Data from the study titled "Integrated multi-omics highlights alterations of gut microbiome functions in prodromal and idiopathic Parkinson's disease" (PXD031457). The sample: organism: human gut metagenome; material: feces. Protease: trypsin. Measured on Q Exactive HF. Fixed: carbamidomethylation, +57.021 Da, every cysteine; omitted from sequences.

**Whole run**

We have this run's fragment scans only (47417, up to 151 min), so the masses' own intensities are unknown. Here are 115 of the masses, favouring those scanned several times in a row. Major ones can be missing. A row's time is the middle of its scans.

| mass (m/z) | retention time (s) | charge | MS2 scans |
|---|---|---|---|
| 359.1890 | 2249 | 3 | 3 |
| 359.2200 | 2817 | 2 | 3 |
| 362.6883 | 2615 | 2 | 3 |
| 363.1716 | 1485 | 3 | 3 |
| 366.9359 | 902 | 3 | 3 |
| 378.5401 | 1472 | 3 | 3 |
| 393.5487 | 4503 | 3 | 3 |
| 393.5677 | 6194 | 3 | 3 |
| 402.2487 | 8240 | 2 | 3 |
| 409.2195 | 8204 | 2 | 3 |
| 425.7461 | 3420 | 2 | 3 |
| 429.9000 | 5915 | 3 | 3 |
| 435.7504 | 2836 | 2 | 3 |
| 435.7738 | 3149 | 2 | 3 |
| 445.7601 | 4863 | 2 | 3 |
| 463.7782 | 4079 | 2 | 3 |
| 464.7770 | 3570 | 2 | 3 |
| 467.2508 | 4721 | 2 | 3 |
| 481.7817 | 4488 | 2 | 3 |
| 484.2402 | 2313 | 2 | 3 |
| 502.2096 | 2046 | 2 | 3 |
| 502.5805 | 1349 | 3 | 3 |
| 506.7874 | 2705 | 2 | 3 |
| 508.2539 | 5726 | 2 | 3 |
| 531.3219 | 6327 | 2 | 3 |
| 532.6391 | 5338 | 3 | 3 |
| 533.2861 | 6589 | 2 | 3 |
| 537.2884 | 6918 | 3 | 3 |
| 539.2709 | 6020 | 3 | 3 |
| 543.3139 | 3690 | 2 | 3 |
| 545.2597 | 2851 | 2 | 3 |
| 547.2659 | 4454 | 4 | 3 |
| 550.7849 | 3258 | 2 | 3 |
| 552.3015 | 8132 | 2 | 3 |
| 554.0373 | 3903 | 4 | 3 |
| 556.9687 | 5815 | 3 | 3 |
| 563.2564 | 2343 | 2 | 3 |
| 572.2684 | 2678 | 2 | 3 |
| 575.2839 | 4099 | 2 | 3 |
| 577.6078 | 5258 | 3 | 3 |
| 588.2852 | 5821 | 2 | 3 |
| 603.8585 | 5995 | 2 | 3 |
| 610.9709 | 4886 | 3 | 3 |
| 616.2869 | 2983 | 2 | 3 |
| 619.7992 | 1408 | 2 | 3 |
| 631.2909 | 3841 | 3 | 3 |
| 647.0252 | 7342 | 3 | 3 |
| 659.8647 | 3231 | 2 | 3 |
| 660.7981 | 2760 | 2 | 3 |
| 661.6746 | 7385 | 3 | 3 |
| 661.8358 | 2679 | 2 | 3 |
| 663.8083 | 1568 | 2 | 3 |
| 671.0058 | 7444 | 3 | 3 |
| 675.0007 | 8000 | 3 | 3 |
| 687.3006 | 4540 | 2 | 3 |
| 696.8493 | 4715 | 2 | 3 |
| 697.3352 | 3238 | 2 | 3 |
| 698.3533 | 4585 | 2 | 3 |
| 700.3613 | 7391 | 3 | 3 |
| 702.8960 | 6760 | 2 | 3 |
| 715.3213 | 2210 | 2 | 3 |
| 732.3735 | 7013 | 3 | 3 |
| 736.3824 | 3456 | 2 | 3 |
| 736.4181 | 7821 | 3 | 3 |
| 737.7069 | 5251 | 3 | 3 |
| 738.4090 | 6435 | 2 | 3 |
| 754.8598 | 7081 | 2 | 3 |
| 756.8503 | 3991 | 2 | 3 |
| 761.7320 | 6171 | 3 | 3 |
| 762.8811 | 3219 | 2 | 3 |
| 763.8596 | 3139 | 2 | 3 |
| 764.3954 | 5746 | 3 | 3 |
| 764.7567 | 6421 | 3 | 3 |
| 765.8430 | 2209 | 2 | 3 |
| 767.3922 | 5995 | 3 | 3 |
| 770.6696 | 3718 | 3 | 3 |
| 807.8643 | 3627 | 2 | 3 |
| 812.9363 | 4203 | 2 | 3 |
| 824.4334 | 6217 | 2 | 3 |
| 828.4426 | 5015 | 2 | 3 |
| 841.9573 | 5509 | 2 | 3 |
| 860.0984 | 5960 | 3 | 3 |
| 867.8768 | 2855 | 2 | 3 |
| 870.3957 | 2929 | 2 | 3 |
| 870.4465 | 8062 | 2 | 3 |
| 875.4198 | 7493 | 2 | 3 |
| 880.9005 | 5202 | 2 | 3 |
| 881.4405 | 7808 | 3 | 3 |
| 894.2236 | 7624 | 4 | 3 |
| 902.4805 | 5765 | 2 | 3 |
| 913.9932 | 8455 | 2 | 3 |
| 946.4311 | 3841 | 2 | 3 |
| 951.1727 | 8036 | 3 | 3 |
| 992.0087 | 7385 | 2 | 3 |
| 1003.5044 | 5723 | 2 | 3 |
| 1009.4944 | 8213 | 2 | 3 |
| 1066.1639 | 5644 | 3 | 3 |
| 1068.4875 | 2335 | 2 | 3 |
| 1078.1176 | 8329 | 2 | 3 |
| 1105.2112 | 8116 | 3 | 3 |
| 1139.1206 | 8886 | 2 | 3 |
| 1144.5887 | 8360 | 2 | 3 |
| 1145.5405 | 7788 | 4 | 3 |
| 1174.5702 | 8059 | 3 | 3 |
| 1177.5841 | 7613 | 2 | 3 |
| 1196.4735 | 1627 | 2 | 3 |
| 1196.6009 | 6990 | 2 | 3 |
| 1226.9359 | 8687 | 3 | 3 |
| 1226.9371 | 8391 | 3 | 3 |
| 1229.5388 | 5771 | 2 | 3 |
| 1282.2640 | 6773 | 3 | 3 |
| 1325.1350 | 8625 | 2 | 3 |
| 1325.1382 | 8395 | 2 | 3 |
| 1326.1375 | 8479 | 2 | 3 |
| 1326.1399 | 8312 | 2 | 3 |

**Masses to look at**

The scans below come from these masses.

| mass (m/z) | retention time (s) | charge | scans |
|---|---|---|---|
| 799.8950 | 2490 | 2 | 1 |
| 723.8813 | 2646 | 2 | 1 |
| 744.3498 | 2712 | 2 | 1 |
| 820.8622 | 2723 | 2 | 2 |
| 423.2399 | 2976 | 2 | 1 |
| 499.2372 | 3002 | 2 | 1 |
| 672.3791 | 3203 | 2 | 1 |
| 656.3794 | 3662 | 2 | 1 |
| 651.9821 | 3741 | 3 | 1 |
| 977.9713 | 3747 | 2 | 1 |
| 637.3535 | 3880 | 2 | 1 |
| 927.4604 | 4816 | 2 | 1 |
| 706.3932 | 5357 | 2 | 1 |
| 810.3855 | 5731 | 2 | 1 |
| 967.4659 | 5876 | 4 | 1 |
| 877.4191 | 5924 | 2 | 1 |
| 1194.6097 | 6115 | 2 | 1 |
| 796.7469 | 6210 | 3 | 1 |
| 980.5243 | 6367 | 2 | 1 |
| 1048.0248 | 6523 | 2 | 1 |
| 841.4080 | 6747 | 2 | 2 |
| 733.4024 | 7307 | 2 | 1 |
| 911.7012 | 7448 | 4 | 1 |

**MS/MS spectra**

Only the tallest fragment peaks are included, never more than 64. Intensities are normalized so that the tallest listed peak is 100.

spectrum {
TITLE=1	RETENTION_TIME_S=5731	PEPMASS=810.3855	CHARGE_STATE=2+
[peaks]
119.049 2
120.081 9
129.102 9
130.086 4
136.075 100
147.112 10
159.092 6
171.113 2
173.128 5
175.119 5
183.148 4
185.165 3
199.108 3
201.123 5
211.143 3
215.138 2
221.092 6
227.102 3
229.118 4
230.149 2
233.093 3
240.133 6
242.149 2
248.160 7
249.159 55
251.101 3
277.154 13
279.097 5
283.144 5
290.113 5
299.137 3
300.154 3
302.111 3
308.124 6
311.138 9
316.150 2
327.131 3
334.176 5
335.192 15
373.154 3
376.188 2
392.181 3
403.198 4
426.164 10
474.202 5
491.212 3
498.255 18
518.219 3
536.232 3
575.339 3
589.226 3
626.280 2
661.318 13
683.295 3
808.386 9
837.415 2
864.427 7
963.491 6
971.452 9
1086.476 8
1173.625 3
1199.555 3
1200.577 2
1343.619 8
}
Fragment assignments:
  147.112 y1
  248.160 y2
  335.192 y3
  498.255 y4
  661.318 y5
  808.386 y6
  971.452 y7
  1086.476 y8
  1199.555 y9
  1343.619 y11
  277.154 b2
  334.176 b3
  129.102 y1-H2O
  130.086 y1-NH3
  230.149 y2-H2O
  403.198 b4-H2O
  249.159 a2
  173.128 internal SL-CO
  201.123 internal SL
  221.092 internal YG
  229.118 internal LD
  233.093 internal YS-H2O
  251.101 internal YS
  279.097 internal DY
  283.144 internal YF-CO
  290.113 internal YGS-H2O
  299.137 internal YY-CO
  308.124 internal YGS
  311.138 internal YF
  316.150 internal SLD
  327.131 internal YY
  392.181 internal LDY
  426.164 internal DYF
  474.202 internal YFY
  589.226 internal DYFY
  120.081 imm(F)
  136.075 imm(Y)
Peptide candidates:
1. LYGSLDYFYYSTK [near certain]

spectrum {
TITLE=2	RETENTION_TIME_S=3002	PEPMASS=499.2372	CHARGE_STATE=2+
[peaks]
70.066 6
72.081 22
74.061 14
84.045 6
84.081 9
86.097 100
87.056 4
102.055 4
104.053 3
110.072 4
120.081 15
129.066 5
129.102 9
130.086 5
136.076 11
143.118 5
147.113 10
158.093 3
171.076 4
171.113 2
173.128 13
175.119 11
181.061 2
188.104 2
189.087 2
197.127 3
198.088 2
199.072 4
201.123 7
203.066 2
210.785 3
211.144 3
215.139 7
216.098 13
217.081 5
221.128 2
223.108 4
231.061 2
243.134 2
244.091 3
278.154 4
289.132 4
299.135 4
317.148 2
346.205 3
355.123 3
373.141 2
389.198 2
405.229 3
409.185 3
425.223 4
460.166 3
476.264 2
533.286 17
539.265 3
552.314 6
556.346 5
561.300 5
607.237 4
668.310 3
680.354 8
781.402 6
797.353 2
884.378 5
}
Fragment assignments:
  147.113 y1
  278.154 y2
  425.223 y3
  539.265 y4
  668.310 y5
  797.353 y6
  884.378 y7
  201.123 b2
  129.102 y1-H2O
  130.086 y1-NH3
  173.128 a2
  189.087 internal SE-CO
  199.072 internal SE-H2O
  217.081 internal SE
  244.091 internal EN
  460.166 internal SEEN
  84.045 imm(E-H2O)
  84.081 imm(K-NH3)
  86.097 imm(L/I)
  87.056 imm(N)
  102.055 imm(E)
  104.053 imm(M)
  120.081 imm(F)
Peptide candidates:
1. ISEENFMK [near certain]
Probable second peptide in the scan: TNTFGAVMR (2+), giving y1 175.119, b2 216.098, b3 317.148, y3 405.229, y4 476.264, y5 533.286, y6 680.354, y7 781.402

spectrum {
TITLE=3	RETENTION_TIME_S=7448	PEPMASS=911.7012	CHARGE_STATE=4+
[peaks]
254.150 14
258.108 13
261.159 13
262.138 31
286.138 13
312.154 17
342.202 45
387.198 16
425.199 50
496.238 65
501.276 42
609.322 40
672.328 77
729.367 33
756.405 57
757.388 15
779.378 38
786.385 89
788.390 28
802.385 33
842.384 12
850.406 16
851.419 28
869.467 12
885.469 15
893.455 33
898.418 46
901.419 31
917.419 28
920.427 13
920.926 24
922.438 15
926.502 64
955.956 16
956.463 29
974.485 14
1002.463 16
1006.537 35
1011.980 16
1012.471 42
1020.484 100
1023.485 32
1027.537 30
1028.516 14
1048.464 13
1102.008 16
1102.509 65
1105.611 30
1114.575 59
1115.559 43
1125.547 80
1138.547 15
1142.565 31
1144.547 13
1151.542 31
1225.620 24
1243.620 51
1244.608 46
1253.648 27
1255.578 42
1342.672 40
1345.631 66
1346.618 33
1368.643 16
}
Fragment assignments:
  262.138 y2
  425.199 y3
  496.238 y4
  609.322 y5
  756.405 y6
  869.467 y7
  926.502 y8
  1027.537 y9
  1114.575 y10
  1243.620 y11
  1342.672 y12
  672.328 b6
  898.418 b8
  1012.471 b9
  1125.547 b10
  1253.648 b11
  842.384 b14 2+
  920.427 b16 2+
  955.956 b17 2+
  1020.484 b18 2+
  1102.008 b19 2+
  1151.542 b20 2+
  1225.620 y11-H2O
  922.438 y17-H2O 2+
  254.150 b3-H2O
  1011.980 b18-NH3 2+
  1142.565 b20-H2O 2+
  258.108 internal GAE
  261.159 internal LF
  286.138 internal EVG
  920.926 b16 2+ isotope
  956.463 b17 2+ isotope
Peptide candidates:
1. VTAERDPENLKWDEVGAEYVVESTGLFLAYDK [near certain]

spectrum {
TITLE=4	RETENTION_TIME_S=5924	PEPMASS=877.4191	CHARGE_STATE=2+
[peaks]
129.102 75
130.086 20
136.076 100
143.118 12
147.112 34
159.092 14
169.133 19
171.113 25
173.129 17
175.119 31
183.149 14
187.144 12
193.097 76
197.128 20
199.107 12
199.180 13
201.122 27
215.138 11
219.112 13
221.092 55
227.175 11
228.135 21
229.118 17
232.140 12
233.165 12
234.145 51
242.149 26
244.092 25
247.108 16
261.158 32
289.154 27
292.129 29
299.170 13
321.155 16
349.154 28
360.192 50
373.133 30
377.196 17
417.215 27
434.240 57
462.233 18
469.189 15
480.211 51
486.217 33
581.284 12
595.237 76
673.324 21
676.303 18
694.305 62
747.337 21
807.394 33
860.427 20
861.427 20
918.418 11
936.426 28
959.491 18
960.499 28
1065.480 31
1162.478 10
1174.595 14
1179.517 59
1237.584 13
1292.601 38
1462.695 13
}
Fragment assignments:
  147.112 y1
  234.145 y2
  480.211 y4
  595.237 y5
  694.305 y6
  807.394 y7
  936.426 y8
  1065.480 y9
  1179.517 y10
  1292.601 y11
  1462.695 y13
  221.092 b2
  292.129 b3
  349.154 b4
  462.233 b5
  129.102 y1-H2O
  130.086 y1-NH3
  676.303 y6-H2O
  918.418 y8-H2O
  1162.478 y10-NH3
  193.097 a2
  321.155 a4
  434.240 a5
  143.118 internal GL-CO
  171.113 internal GL
  199.180 internal LL-CO
  227.175 internal LL
  228.135 internal LN
  242.149 internal AGL
  244.092 internal NE
  373.133 internal NEE
  486.217 internal LNEE
  136.076 imm(Y)
Peptide candidates:
1. GYAGLLNEEIVDMDSK [near certain]

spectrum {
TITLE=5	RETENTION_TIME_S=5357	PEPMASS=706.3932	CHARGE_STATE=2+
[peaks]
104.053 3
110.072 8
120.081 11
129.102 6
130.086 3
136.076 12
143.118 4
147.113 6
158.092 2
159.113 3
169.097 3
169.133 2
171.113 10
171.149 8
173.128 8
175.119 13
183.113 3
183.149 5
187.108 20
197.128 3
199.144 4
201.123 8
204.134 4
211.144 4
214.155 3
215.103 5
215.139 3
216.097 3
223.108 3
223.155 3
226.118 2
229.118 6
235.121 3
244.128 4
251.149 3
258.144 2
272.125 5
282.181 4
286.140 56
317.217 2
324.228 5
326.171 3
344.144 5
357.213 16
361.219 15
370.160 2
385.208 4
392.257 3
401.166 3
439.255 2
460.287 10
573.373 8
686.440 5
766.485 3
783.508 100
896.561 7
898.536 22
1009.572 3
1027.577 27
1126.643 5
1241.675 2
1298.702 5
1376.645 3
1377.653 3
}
Fragment assignments:
  175.119 y1
  361.219 y3
  460.287 y4
  573.373 y5
  783.508 y7
  392.257 y7 2+
  898.536 y8
  1027.577 y9
  1126.643 y10
  1241.675 y11
  1298.702 y12
  171.113 b2
  286.140 b3
  385.208 b4
  158.092 y1-NH3
  766.485 y7-NH3
  1009.572 y9-H2O
  143.118 a2
  258.144 a3
  357.213 a4
  159.113 internal VS-CO
  169.097 internal VS-H2O
  183.149 internal PL-CO
  187.108 internal VS
  201.123 internal VE-CO
  211.144 internal PL
  215.103 internal DV
  229.118 internal VE
  272.125 internal GDV
  324.228 internal PLL
  326.171 internal DPL
  344.144 internal DVE
  401.166 internal GDVE
  439.255 internal DPLL
Peptide candidates:
1. LGDVEDPLLVSVR [near certain]

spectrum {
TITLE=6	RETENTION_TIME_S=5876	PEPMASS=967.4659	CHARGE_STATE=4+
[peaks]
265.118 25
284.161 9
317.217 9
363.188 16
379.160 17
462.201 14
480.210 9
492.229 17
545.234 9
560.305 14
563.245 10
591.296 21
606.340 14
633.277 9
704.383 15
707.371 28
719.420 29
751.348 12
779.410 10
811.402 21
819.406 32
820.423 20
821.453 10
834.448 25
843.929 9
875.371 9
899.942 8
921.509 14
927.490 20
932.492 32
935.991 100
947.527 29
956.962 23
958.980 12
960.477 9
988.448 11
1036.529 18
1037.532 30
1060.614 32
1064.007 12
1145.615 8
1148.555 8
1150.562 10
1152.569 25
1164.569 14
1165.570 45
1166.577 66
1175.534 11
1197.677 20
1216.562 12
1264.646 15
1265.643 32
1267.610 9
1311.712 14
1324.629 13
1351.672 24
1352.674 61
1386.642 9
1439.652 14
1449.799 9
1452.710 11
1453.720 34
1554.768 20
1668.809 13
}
Fragment assignments:
  363.188 y3
  492.229 y4
  591.296 y5
  704.383 y6
  819.406 y7
  932.492 y8
  1152.569 y10
  1267.610 y11
  1324.629 y12
  1439.652 y13
  1164.569 b22 2+
  1064.007 y19-H2O 2+
  284.161 b3-H2O
  811.402 b9-H2O
Peptide candidates:
1. ISTNPGASTSHSINRPTYSLQDVDGDGYLDIVESEK with an M+1 precursor [very likely]

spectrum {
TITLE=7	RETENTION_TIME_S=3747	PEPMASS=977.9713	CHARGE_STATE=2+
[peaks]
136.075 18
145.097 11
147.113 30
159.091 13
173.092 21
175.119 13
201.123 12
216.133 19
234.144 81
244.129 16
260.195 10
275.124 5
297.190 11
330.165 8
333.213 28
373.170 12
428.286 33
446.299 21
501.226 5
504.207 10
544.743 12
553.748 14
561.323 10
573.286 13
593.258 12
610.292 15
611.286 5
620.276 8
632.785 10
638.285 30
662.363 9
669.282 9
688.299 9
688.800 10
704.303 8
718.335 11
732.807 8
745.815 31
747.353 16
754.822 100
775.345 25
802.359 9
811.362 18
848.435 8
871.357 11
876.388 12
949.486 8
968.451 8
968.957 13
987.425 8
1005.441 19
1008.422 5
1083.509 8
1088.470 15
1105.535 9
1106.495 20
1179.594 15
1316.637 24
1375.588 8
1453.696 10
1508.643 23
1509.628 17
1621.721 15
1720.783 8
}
Fragment assignments:
  147.113 y1
  234.144 y2
  333.213 y3
  446.299 y4
  561.323 y5
  662.363 y6
  848.435 y7
  949.486 y8
  1179.594 y10
  1316.637 y11
  1453.696 y12
  173.092 b2
  244.129 b3
  373.170 b4
  501.226 b5
  638.285 b6
  775.345 b7
  876.388 b8
  1005.441 b9
  1106.495 b10
  553.748 b10 2+
  1508.643 b13
  754.822 b13 2+
  1621.721 b14
  811.362 b14 2+
  1720.783 b15
  428.286 y4-H2O
  620.276 b6-H2O
  987.425 b9-H2O
  1088.470 b10-H2O
  544.743 b10-H2O 2+
  1375.588 b12-H2O
  688.299 b12-H2O 2+
  688.800 b12-NH3 2+
  745.815 b13-H2O 2+
  802.359 b14-H2O 2+
  145.097 a2
  216.133 a3
  610.292 a6
  747.353 a7
  968.451 p-H2O 2+
  968.957 p-NH3 2+
  275.124 internal HH
  330.165 internal TDL
  504.207 internal TWTD
  159.091 imm(W)
Peptide candidates:
1. TAAEQHHTQ[Deamidated]TWTDLVSK with an M+1 precursor [very likely]

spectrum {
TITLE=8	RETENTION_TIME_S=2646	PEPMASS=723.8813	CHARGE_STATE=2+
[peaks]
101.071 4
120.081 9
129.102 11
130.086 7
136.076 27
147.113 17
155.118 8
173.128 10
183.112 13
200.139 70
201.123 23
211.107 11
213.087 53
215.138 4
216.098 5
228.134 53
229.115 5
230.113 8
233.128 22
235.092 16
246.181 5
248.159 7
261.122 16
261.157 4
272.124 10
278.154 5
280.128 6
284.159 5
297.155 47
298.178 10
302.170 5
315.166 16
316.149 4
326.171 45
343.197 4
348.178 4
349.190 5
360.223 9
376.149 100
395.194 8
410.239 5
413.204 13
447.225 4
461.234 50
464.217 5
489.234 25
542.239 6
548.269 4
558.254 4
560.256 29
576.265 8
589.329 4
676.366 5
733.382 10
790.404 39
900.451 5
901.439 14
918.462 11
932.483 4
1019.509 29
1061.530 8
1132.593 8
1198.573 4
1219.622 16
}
Fragment assignments:
  147.113 y1
  246.181 y2
  360.223 y3
  589.329 y5
  676.366 y6
  733.382 y7
  790.404 y8
  918.462 y9
  1019.509 y10
  1132.593 y11
  1219.622 y12
  228.134 b2
  315.166 b3
  129.102 y1-H2O
  130.086 y1-NH3
  343.197 y3-NH3
  900.451 y9-H2O
  901.439 y9-NH3
  211.107 b2-NH3
  297.155 b3-H2O
  410.239 b4-H2O
  200.139 a2
  284.159 internal SLT-H2O
  302.170 internal SLT
  101.071 imm(Q)
Peptide candidates:
1. NLSLTQGGSQTNVK [near certain]

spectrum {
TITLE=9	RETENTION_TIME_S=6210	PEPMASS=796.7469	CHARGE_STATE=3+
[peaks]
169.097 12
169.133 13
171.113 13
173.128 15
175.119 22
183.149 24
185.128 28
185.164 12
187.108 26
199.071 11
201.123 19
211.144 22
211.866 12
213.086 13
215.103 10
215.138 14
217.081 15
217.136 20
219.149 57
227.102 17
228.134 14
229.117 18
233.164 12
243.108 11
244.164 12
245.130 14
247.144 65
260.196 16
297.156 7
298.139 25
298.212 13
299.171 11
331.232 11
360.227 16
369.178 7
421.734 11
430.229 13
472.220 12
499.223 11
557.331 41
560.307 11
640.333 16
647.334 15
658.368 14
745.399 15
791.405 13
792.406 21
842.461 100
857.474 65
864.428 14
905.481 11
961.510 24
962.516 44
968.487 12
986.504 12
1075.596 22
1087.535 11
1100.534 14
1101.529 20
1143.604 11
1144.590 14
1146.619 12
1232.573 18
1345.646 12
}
Fragment assignments:
  260.196 y2
  331.232 y3
  557.331 y5
  658.368 y6
  745.399 y7
  842.461 y8
  421.734 y8 2+
  1087.535 y10
  185.128 b2
  298.212 b3
  857.474 b9
  792.406 y16-H2O 2+
  243.108 internal ANG
  298.139 internal PEA
  299.171 internal IAN
Peptide candidates:
1. ALIANGVFAVSEGANMPSTPEAIK with an M+1 precursor [very likely]

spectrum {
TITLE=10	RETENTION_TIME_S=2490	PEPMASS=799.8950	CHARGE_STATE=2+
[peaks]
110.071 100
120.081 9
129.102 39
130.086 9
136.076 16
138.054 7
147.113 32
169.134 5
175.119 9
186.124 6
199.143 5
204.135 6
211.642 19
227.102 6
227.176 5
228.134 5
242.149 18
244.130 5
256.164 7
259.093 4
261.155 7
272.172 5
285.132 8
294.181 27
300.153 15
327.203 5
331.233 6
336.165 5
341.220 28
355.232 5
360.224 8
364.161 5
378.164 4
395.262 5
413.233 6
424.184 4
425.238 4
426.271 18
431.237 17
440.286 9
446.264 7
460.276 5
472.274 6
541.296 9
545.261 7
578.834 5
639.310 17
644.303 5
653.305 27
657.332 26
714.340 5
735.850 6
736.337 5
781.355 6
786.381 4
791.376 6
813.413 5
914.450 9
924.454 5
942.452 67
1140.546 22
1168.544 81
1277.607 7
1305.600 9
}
Fragment assignments:
  147.113 y1
  294.181 y2
  431.237 y3
  657.332 y5
  786.381 y6
  199.143 b2
  714.340 b6
  813.413 b7
  942.452 b8
  1168.544 b10
  1305.600 b11
  653.305 b11 2+
  129.102 y1-H2O
  130.086 y1-NH3
  924.454 b8-H2O
  644.303 b11-H2O 2+
  914.450 a8
  1140.546 a10
  1277.607 a11
  791.376 p-NH3 2+
  227.102 internal EP
  285.132 internal HF
  364.161 internal PEH
  110.071 imm(H)
  120.081 imm(F)
Peptide candidates:
1. VVDRDEVEPEHFK [near certain]

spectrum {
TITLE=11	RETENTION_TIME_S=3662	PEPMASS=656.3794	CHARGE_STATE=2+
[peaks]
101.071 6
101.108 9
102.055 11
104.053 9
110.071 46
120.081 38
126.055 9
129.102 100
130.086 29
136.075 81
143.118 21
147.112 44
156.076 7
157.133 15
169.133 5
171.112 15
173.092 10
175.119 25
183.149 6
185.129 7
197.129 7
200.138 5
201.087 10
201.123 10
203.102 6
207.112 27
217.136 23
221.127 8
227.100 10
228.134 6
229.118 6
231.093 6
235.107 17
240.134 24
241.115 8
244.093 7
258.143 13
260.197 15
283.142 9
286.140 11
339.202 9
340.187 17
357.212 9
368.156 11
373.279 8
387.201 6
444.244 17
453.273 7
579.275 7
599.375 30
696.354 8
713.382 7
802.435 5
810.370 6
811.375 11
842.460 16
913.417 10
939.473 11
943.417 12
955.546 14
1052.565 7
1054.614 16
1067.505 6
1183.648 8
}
Fragment assignments:
  147.112 y1
  260.197 y2
  373.279 y3
  599.375 y5
  842.460 y7
  955.546 y8
  1054.614 y9
  1183.648 y10
  258.143 b2
  357.212 b3
  713.382 b6
  939.473 b8
  1052.565 b9
  129.102 y1-H2O
  130.086 y1-NH3
  240.134 b2-H2O
  241.115 b2-NH3
  339.202 b3-H2O
  340.187 b3-NH3
  453.273 b4-NH3
  696.354 b6-NH3
  101.108 a1
  102.055 imm(E)
Peptide candidates:
1. KEVINEPELLK [near certain]

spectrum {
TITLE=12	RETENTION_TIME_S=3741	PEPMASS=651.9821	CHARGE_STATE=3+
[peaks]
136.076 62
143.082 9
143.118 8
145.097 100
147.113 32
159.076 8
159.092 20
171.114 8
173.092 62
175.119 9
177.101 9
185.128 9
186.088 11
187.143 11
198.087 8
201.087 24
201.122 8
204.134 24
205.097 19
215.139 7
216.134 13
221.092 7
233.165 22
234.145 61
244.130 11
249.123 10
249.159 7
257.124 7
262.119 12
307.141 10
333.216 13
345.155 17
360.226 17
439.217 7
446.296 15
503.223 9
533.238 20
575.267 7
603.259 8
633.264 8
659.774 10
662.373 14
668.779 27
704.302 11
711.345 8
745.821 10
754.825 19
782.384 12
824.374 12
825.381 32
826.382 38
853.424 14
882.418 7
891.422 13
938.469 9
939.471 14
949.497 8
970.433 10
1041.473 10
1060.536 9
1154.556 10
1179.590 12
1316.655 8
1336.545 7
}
Fragment assignments:
  147.113 y1
  234.145 y2
  333.216 y3
  446.296 y4
  662.373 y6
  949.497 y8
  1179.590 y10
  1316.655 y11
  891.422 y15 2+
  173.092 b2
  244.130 b3
  503.223 b9 2+
  754.825 b13 2+
  215.139 y4-NH3 2+
  1060.536 y9-H2O
  782.384 y13-H2O 2+
  882.418 y15-H2O 2+
  745.821 b13-H2O 2+
  145.097 a2
  216.134 a3
  143.082 internal AA
  201.087 internal AE
  159.092 imm(W)
Peptide candidates:
1. TAAEQHHTQ[Deamidated]TWTDLVSK [very likely]

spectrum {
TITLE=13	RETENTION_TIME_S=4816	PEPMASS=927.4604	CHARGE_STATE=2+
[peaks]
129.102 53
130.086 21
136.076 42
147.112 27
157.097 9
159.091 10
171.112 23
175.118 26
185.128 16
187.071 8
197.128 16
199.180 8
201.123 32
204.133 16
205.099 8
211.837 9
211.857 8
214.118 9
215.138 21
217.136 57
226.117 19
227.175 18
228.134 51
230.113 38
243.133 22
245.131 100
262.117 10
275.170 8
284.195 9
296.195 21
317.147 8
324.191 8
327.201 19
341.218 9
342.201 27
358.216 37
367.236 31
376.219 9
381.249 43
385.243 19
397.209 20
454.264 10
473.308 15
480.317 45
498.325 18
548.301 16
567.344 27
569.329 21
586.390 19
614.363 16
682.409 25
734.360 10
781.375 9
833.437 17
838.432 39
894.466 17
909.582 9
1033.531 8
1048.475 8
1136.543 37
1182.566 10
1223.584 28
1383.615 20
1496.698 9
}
Fragment assignments:
  147.112 y1
  397.209 y3
  838.432 y8
  1136.543 y11
  1223.584 y12
  1383.615 y13
  1496.698 y14
  245.131 b2
  358.216 b3
  129.102 y1-H2O
  130.086 y1-NH3
  217.136 a2
  136.076 imm(Y)
Peptide candidates:
1. MLILCSPSNPTGSVYSK [near certain]

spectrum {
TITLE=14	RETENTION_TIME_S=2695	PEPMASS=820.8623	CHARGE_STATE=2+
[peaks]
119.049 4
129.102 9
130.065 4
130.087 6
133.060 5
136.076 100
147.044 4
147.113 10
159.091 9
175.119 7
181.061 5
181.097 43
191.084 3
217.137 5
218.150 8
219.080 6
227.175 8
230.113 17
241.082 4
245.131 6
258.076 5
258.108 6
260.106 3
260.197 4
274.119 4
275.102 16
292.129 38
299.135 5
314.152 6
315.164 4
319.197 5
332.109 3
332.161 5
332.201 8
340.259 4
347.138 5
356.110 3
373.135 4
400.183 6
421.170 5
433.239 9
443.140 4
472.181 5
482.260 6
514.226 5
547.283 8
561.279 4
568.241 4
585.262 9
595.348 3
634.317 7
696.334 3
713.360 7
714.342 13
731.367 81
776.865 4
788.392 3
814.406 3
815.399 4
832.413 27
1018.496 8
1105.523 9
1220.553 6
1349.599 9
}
Fragment assignments:
  147.113 y1
  218.150 y2
  433.239 y4
  547.283 y5
  634.317 y6
  731.367 y7
  832.413 y8
  1018.496 y9
  1105.523 y10
  1220.553 y11
  1349.599 y12
  292.129 b2
  421.170 b3
  129.102 y1-H2O
  130.087 y1-NH3
  315.164 y3-NH3
  713.360 y7-H2O
  714.342 y7-NH3
  814.406 y8-H2O
  274.119 b2-H2O
  275.102 b2-NH3
  230.113 internal QE-CO
  258.108 internal QE
  299.135 internal PSN
  332.109 internal EDS
  373.135 internal QED
  400.183 internal TPSN
  514.226 internal PSNTN
  585.262 internal PSNTNA
  136.076 imm(Y)
  159.091 imm(W)
Peptide candidates:
1. YQEDSWTPSNTNAK [near certain]

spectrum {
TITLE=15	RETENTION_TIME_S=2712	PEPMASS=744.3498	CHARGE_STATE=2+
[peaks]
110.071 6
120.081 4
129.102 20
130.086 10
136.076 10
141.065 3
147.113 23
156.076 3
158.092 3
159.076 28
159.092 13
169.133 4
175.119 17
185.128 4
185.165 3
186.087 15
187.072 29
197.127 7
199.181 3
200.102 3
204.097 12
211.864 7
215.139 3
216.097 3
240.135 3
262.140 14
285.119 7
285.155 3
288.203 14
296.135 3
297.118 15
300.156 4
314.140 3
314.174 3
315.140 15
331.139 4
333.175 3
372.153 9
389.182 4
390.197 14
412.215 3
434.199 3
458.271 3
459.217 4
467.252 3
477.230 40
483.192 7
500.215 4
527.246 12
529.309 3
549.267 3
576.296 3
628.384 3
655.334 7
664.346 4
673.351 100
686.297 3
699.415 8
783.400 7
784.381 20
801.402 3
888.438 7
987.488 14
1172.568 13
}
Fragment assignments: no assignments
Peptide candidates: unidentified

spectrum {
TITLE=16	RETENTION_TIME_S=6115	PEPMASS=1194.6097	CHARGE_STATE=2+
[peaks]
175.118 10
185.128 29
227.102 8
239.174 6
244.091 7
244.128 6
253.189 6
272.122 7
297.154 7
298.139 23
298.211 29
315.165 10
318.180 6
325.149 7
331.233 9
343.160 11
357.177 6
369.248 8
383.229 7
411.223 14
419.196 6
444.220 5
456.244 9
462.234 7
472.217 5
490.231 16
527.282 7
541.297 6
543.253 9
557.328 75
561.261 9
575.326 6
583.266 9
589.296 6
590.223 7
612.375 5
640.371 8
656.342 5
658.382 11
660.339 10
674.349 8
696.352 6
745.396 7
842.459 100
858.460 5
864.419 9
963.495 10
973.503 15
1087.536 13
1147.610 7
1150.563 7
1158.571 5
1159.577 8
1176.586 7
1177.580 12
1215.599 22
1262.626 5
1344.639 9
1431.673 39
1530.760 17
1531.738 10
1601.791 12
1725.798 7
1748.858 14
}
Fragment assignments:
  331.233 y3
  557.328 y5
  658.382 y6
  745.396 y7
  842.459 y8
  973.503 y9
  1087.536 y10
  1158.571 y11
  1215.599 y12
  1344.639 y13
  1431.673 y14
  1530.760 y15
  1601.791 y16
  1748.858 y17
  185.128 b2
  298.211 b3
  369.248 b4
  541.297 b6
  640.371 b7
  858.460 b9
  1150.563 y23-NH3 2+
  227.102 internal PE
  244.091 internal AN[Deamidated]G
  272.122 internal N[Deamidated]GV
  298.139 internal PEA
  318.180 internal VFA
  343.160 internal AN[Deamidated]GV
  357.177 internal IAN[Deamidated]G
  411.223 internal PEAI
  583.266 internal PSTPEA
  1159.577 y11 isotope
Peptide candidates:
1. ALIAN[Deamidated]GVFAVSEGANMPSTPEAIK [near certain]

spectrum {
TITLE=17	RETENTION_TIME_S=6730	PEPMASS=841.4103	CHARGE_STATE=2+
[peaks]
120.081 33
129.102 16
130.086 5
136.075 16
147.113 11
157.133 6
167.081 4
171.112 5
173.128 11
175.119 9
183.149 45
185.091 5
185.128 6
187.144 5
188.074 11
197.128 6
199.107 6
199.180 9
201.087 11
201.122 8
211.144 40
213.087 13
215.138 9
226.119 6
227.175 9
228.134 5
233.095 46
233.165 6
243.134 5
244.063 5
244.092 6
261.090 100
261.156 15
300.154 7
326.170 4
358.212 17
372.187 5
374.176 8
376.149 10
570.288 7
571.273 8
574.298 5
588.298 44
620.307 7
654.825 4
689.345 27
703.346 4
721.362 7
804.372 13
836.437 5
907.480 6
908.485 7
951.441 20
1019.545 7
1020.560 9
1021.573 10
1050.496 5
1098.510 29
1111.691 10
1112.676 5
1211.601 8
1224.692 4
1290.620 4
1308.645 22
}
Fragment assignments:
  147.113 y1
  261.156 y2
  588.298 y5
  689.345 y6
  804.372 y7
  951.441 y8
  1098.510 y9
  1211.601 y10
  1308.645 y11
  654.825 y11 2+
  261.090 b2
  374.176 b3
  129.102 y1-H2O
  130.086 y1-NH3
  372.187 y3-H2O
  570.288 y5-H2O
  571.273 y5-NH3
  233.095 a2
  171.112 internal TP-CO
  183.149 internal IP-CO
  199.107 internal TP
  211.144 internal IP
  215.138 internal EI-CO
  243.134 internal EI
  244.092 internal EN
  300.154 internal TPT
  358.212 internal PLF
  620.307 internal PLFFD
  120.081 imm(F)
Peptide candidates:
1. MEIPLFFDTPTENK [near certain]

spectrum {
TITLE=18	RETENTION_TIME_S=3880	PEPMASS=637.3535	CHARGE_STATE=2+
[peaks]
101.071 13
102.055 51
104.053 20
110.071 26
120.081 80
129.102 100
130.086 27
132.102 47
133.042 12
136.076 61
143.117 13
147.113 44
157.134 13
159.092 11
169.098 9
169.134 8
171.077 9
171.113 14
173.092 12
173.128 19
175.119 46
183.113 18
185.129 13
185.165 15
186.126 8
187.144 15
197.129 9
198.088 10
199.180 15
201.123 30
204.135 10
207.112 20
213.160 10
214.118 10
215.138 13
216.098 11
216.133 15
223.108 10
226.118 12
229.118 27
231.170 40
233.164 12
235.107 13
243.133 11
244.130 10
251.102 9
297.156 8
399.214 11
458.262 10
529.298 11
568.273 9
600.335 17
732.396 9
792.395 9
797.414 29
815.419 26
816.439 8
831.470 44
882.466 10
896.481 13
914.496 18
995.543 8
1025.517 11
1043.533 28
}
Fragment assignments:
  132.102 y1
  231.170 y2
  816.439 y9
  216.133 b2
  458.262 b4
  529.298 b5
  600.335 b6
  815.419 b9
  914.496 b10
  1043.533 b11
  213.160 y2-H2O
  797.414 b9-H2O
  399.214 b9-H2O 2+
  896.481 b10-H2O
  1025.517 b11-H2O
  198.088 internal GGT-H2O
  216.098 internal GGT
  102.055 imm(E)
Peptide candidates:
1. SKIEAAGGTVEVI [near certain]

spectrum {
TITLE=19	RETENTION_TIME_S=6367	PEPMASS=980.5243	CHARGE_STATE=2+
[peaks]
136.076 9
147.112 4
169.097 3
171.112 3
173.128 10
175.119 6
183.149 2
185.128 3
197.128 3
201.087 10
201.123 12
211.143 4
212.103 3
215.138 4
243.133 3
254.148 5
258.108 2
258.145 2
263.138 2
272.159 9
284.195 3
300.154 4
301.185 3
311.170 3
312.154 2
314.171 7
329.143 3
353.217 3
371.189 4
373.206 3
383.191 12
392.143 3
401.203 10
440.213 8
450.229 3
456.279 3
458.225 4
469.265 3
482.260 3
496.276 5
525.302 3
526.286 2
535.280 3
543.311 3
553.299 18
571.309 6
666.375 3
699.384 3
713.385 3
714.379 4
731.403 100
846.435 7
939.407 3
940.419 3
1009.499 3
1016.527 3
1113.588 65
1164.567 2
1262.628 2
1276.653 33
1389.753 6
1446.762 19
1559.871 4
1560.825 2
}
Fragment assignments:
  175.119 y1
  450.229 y4
  731.403 y7
  846.435 y8
  1016.527 y10
  1113.588 y11
  1276.653 y12
  1389.753 y13
  1446.762 y14
  201.123 b2
  272.159 b3
  401.203 b4
  571.309 b6
  713.385 y7-H2O
  714.379 y7-NH3
  254.148 b3-H2O
  383.191 b4-H2O
  496.276 b5-H2O
  553.299 b6-H2O
  666.375 b7-H2O
  173.128 a2
  373.206 a4
  543.311 a6
  169.097 internal PA
  171.112 internal LG
  183.149 internal PL-CO
  185.128 internal IA
  201.087 internal AE
  211.143 internal PL
  215.138 internal EL-CO
  243.133 internal EL
  284.195 internal LGI
  300.154 internal ELG
  312.154 internal VDP
  314.171 internal IAE
  136.076 imm(Y)
Peptide candidates:
1. SIAELGIYPAVDPLASTSR [near certain]

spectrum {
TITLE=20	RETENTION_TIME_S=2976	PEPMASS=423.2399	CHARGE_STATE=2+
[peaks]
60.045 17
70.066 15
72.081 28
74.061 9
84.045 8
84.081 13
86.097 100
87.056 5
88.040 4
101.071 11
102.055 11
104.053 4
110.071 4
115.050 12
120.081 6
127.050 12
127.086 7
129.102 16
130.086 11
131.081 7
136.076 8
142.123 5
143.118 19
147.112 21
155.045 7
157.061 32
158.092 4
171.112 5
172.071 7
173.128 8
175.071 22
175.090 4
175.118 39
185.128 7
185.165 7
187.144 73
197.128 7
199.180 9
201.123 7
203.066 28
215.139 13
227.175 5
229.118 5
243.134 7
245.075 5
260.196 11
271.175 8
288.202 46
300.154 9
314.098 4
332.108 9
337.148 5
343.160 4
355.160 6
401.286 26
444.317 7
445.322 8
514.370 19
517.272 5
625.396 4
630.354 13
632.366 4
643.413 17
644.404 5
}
Fragment assignments:
  175.118 y1
  288.202 y2
  401.286 y3
  514.370 y4
  643.413 y5
  203.066 b2
  332.108 b3
  158.092 y1-NH3
  271.175 y2-NH3
  625.396 y5-H2O
  314.098 b3-H2O
  60.045 a1
  175.071 a2
  84.045 imm(E-H2O)
  86.097 imm(L/I)
  88.040 imm(D)
  102.055 imm(E)
Peptide candidates:
1. SDELLIR [very likely]

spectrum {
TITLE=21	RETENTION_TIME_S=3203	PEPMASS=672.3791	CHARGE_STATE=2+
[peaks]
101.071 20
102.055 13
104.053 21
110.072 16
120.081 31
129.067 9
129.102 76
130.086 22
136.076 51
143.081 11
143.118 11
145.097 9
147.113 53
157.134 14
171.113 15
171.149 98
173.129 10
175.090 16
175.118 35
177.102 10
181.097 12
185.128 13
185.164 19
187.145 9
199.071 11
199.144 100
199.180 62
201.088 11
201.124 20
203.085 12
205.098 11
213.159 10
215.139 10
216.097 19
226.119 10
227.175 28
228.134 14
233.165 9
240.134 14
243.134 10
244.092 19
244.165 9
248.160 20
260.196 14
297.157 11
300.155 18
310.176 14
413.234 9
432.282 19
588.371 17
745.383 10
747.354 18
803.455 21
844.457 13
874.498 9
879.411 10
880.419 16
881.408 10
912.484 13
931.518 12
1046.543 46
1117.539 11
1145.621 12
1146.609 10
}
Fragment assignments:
  147.113 y1
  248.160 y2
  432.282 y4
  588.371 y6
  803.455 y9
  874.498 y10
  931.518 y11
  1046.543 y12
  1145.621 y13
  199.144 b2
  413.234 b4
  912.484 b11
  129.102 y1-H2O
  130.086 y1-NH3
  171.149 a2
  216.097 internal AGS
  228.134 internal AGV
  244.092 internal N[Deamidated]GA
Peptide candidates:
1. VVVN[Deamidated]GAGSAGVAITK [near certain]

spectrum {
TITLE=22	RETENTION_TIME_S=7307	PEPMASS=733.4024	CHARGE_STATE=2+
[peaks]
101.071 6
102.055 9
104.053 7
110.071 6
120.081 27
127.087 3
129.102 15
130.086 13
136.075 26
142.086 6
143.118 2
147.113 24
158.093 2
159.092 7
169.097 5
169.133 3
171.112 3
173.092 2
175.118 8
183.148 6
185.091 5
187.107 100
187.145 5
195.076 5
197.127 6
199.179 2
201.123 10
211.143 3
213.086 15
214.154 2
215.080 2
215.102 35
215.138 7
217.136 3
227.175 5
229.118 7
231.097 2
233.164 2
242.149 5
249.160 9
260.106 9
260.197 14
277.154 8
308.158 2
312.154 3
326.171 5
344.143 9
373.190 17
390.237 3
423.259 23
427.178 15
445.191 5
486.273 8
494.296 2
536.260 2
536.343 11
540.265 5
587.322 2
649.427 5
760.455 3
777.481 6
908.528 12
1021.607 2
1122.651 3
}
Fragment assignments:
  147.113 y1
  260.197 y2
  423.259 y3
  536.343 y4
  649.427 y5
  777.481 y6
  908.528 y7
  1021.607 y8
  1122.651 y9
  215.102 b2
  344.143 b3
  445.191 b4
  129.102 y1-H2O
  130.086 y1-NH3
  760.455 y6-NH3
  427.178 b4-H2O
  540.265 b5-H2O
  187.107 a2
  187.145 internal TL-CO
  197.127 internal TL-H2O
  199.179 internal LI-CO
  201.123 internal VE-CO
  213.086 internal ET-H2O
  214.154 internal QL-CO
  215.138 internal TL
  227.175 internal LI
  229.118 internal VE
  231.097 internal ET
  242.149 internal QL
  249.160 internal IY-CO
  260.106 internal MQ
  277.154 internal IY
  373.190 internal LMQ
  390.237 internal LIY
  486.273 internal LMQL
  101.071 imm(Q)
  102.055 imm(E)
  104.053 imm(M)
  136.075 imm(Y)
Peptide candidates:
1. DVETLMQLIYLK [near certain]

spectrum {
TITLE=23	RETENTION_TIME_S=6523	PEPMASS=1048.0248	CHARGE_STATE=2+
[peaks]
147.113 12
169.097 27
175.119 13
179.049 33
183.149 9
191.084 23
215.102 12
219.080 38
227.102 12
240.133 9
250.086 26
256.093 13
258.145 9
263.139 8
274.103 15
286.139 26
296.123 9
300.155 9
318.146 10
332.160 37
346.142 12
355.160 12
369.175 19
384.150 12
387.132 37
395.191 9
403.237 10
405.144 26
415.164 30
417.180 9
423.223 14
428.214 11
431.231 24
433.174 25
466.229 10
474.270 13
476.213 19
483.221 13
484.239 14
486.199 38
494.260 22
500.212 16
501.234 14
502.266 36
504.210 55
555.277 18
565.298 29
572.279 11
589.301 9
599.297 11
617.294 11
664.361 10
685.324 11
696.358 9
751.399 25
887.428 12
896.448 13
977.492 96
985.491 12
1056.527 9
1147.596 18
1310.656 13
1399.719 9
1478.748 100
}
Fragment assignments:
  147.113 y1
  423.223 y3
  494.260 y4
  565.298 y5
  664.361 y6
  751.399 y7
  977.492 y9
  1147.596 y11
  1310.656 y12
  1478.748 y14
  219.080 b2
  318.146 b3
  433.174 b4
  504.210 b5
  617.294 b6
  258.145 y2-H2O
  415.164 b4-H2O
  486.199 b5-H2O
  191.084 a2
  476.213 a5
  589.301 a6
  169.097 internal PA
  215.102 internal VD
  227.102 internal PE
  263.139 internal YV
  286.139 internal VDA
  300.155 internal DAI
  332.160 internal PAY
  346.142 internal MVD
  417.180 internal MVDA
  431.231 internal PAYV
  484.239 internal PESVA
  502.266 internal PAYVA
  555.277 internal PESVAA
Peptide candidates:
1. SMVDAIPAYVAPESVAAFEK [near certain]

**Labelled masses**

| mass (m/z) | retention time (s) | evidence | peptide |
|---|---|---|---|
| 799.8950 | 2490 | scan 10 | VVDRDEVEPEHFK |
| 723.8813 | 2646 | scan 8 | NLSLTQGGSQTNVK |
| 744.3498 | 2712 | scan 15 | unlabelled |
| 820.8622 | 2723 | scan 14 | YQEDSWTPSNTNAK |
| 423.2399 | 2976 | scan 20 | SDELLIR |
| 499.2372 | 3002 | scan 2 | ISEENFMK |
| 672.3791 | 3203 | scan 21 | VVVN[Deamidated]GAGSAGVAITK |
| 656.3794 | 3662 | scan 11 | KEVINEPELLK |
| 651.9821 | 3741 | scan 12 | TAAEQHHTQ[Deamidated]TWTDLVSK |
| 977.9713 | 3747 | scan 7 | TAAEQHHTQ[Deamidated]TWTDLVSK with an M+1 precursor |
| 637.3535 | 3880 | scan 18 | SKIEAAGGTVEVI |
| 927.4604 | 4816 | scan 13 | MLILCSPSNPTGSVYSK |
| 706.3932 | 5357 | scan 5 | LGDVEDPLLVSVR |
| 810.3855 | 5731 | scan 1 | LYGSLDYFYYSTK |
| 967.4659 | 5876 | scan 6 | ISTNPGASTSHSINRPTYSLQDVDGDGYLDIVESEK with an M+1 precursor |
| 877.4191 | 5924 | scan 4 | GYAGLLNEEIVDMDSK |
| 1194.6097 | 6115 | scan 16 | ALIAN[Deamidated]GVFAVSEGANMPSTPEAIK |
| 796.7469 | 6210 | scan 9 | ALIANGVFAVSEGANMPSTPEAIK with an M+1 precursor |
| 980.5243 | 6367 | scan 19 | SIAELGIYPAVDPLASTSR |
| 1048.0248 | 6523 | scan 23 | SMVDAIPAYVAPESVAAFEK |
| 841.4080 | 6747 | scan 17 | MEIPLFFDTPTENK |
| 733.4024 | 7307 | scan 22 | DVETLMQLIYLK |
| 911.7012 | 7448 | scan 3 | VTAERDPENLKWDEVGAEYVVESTGLFLAYDK |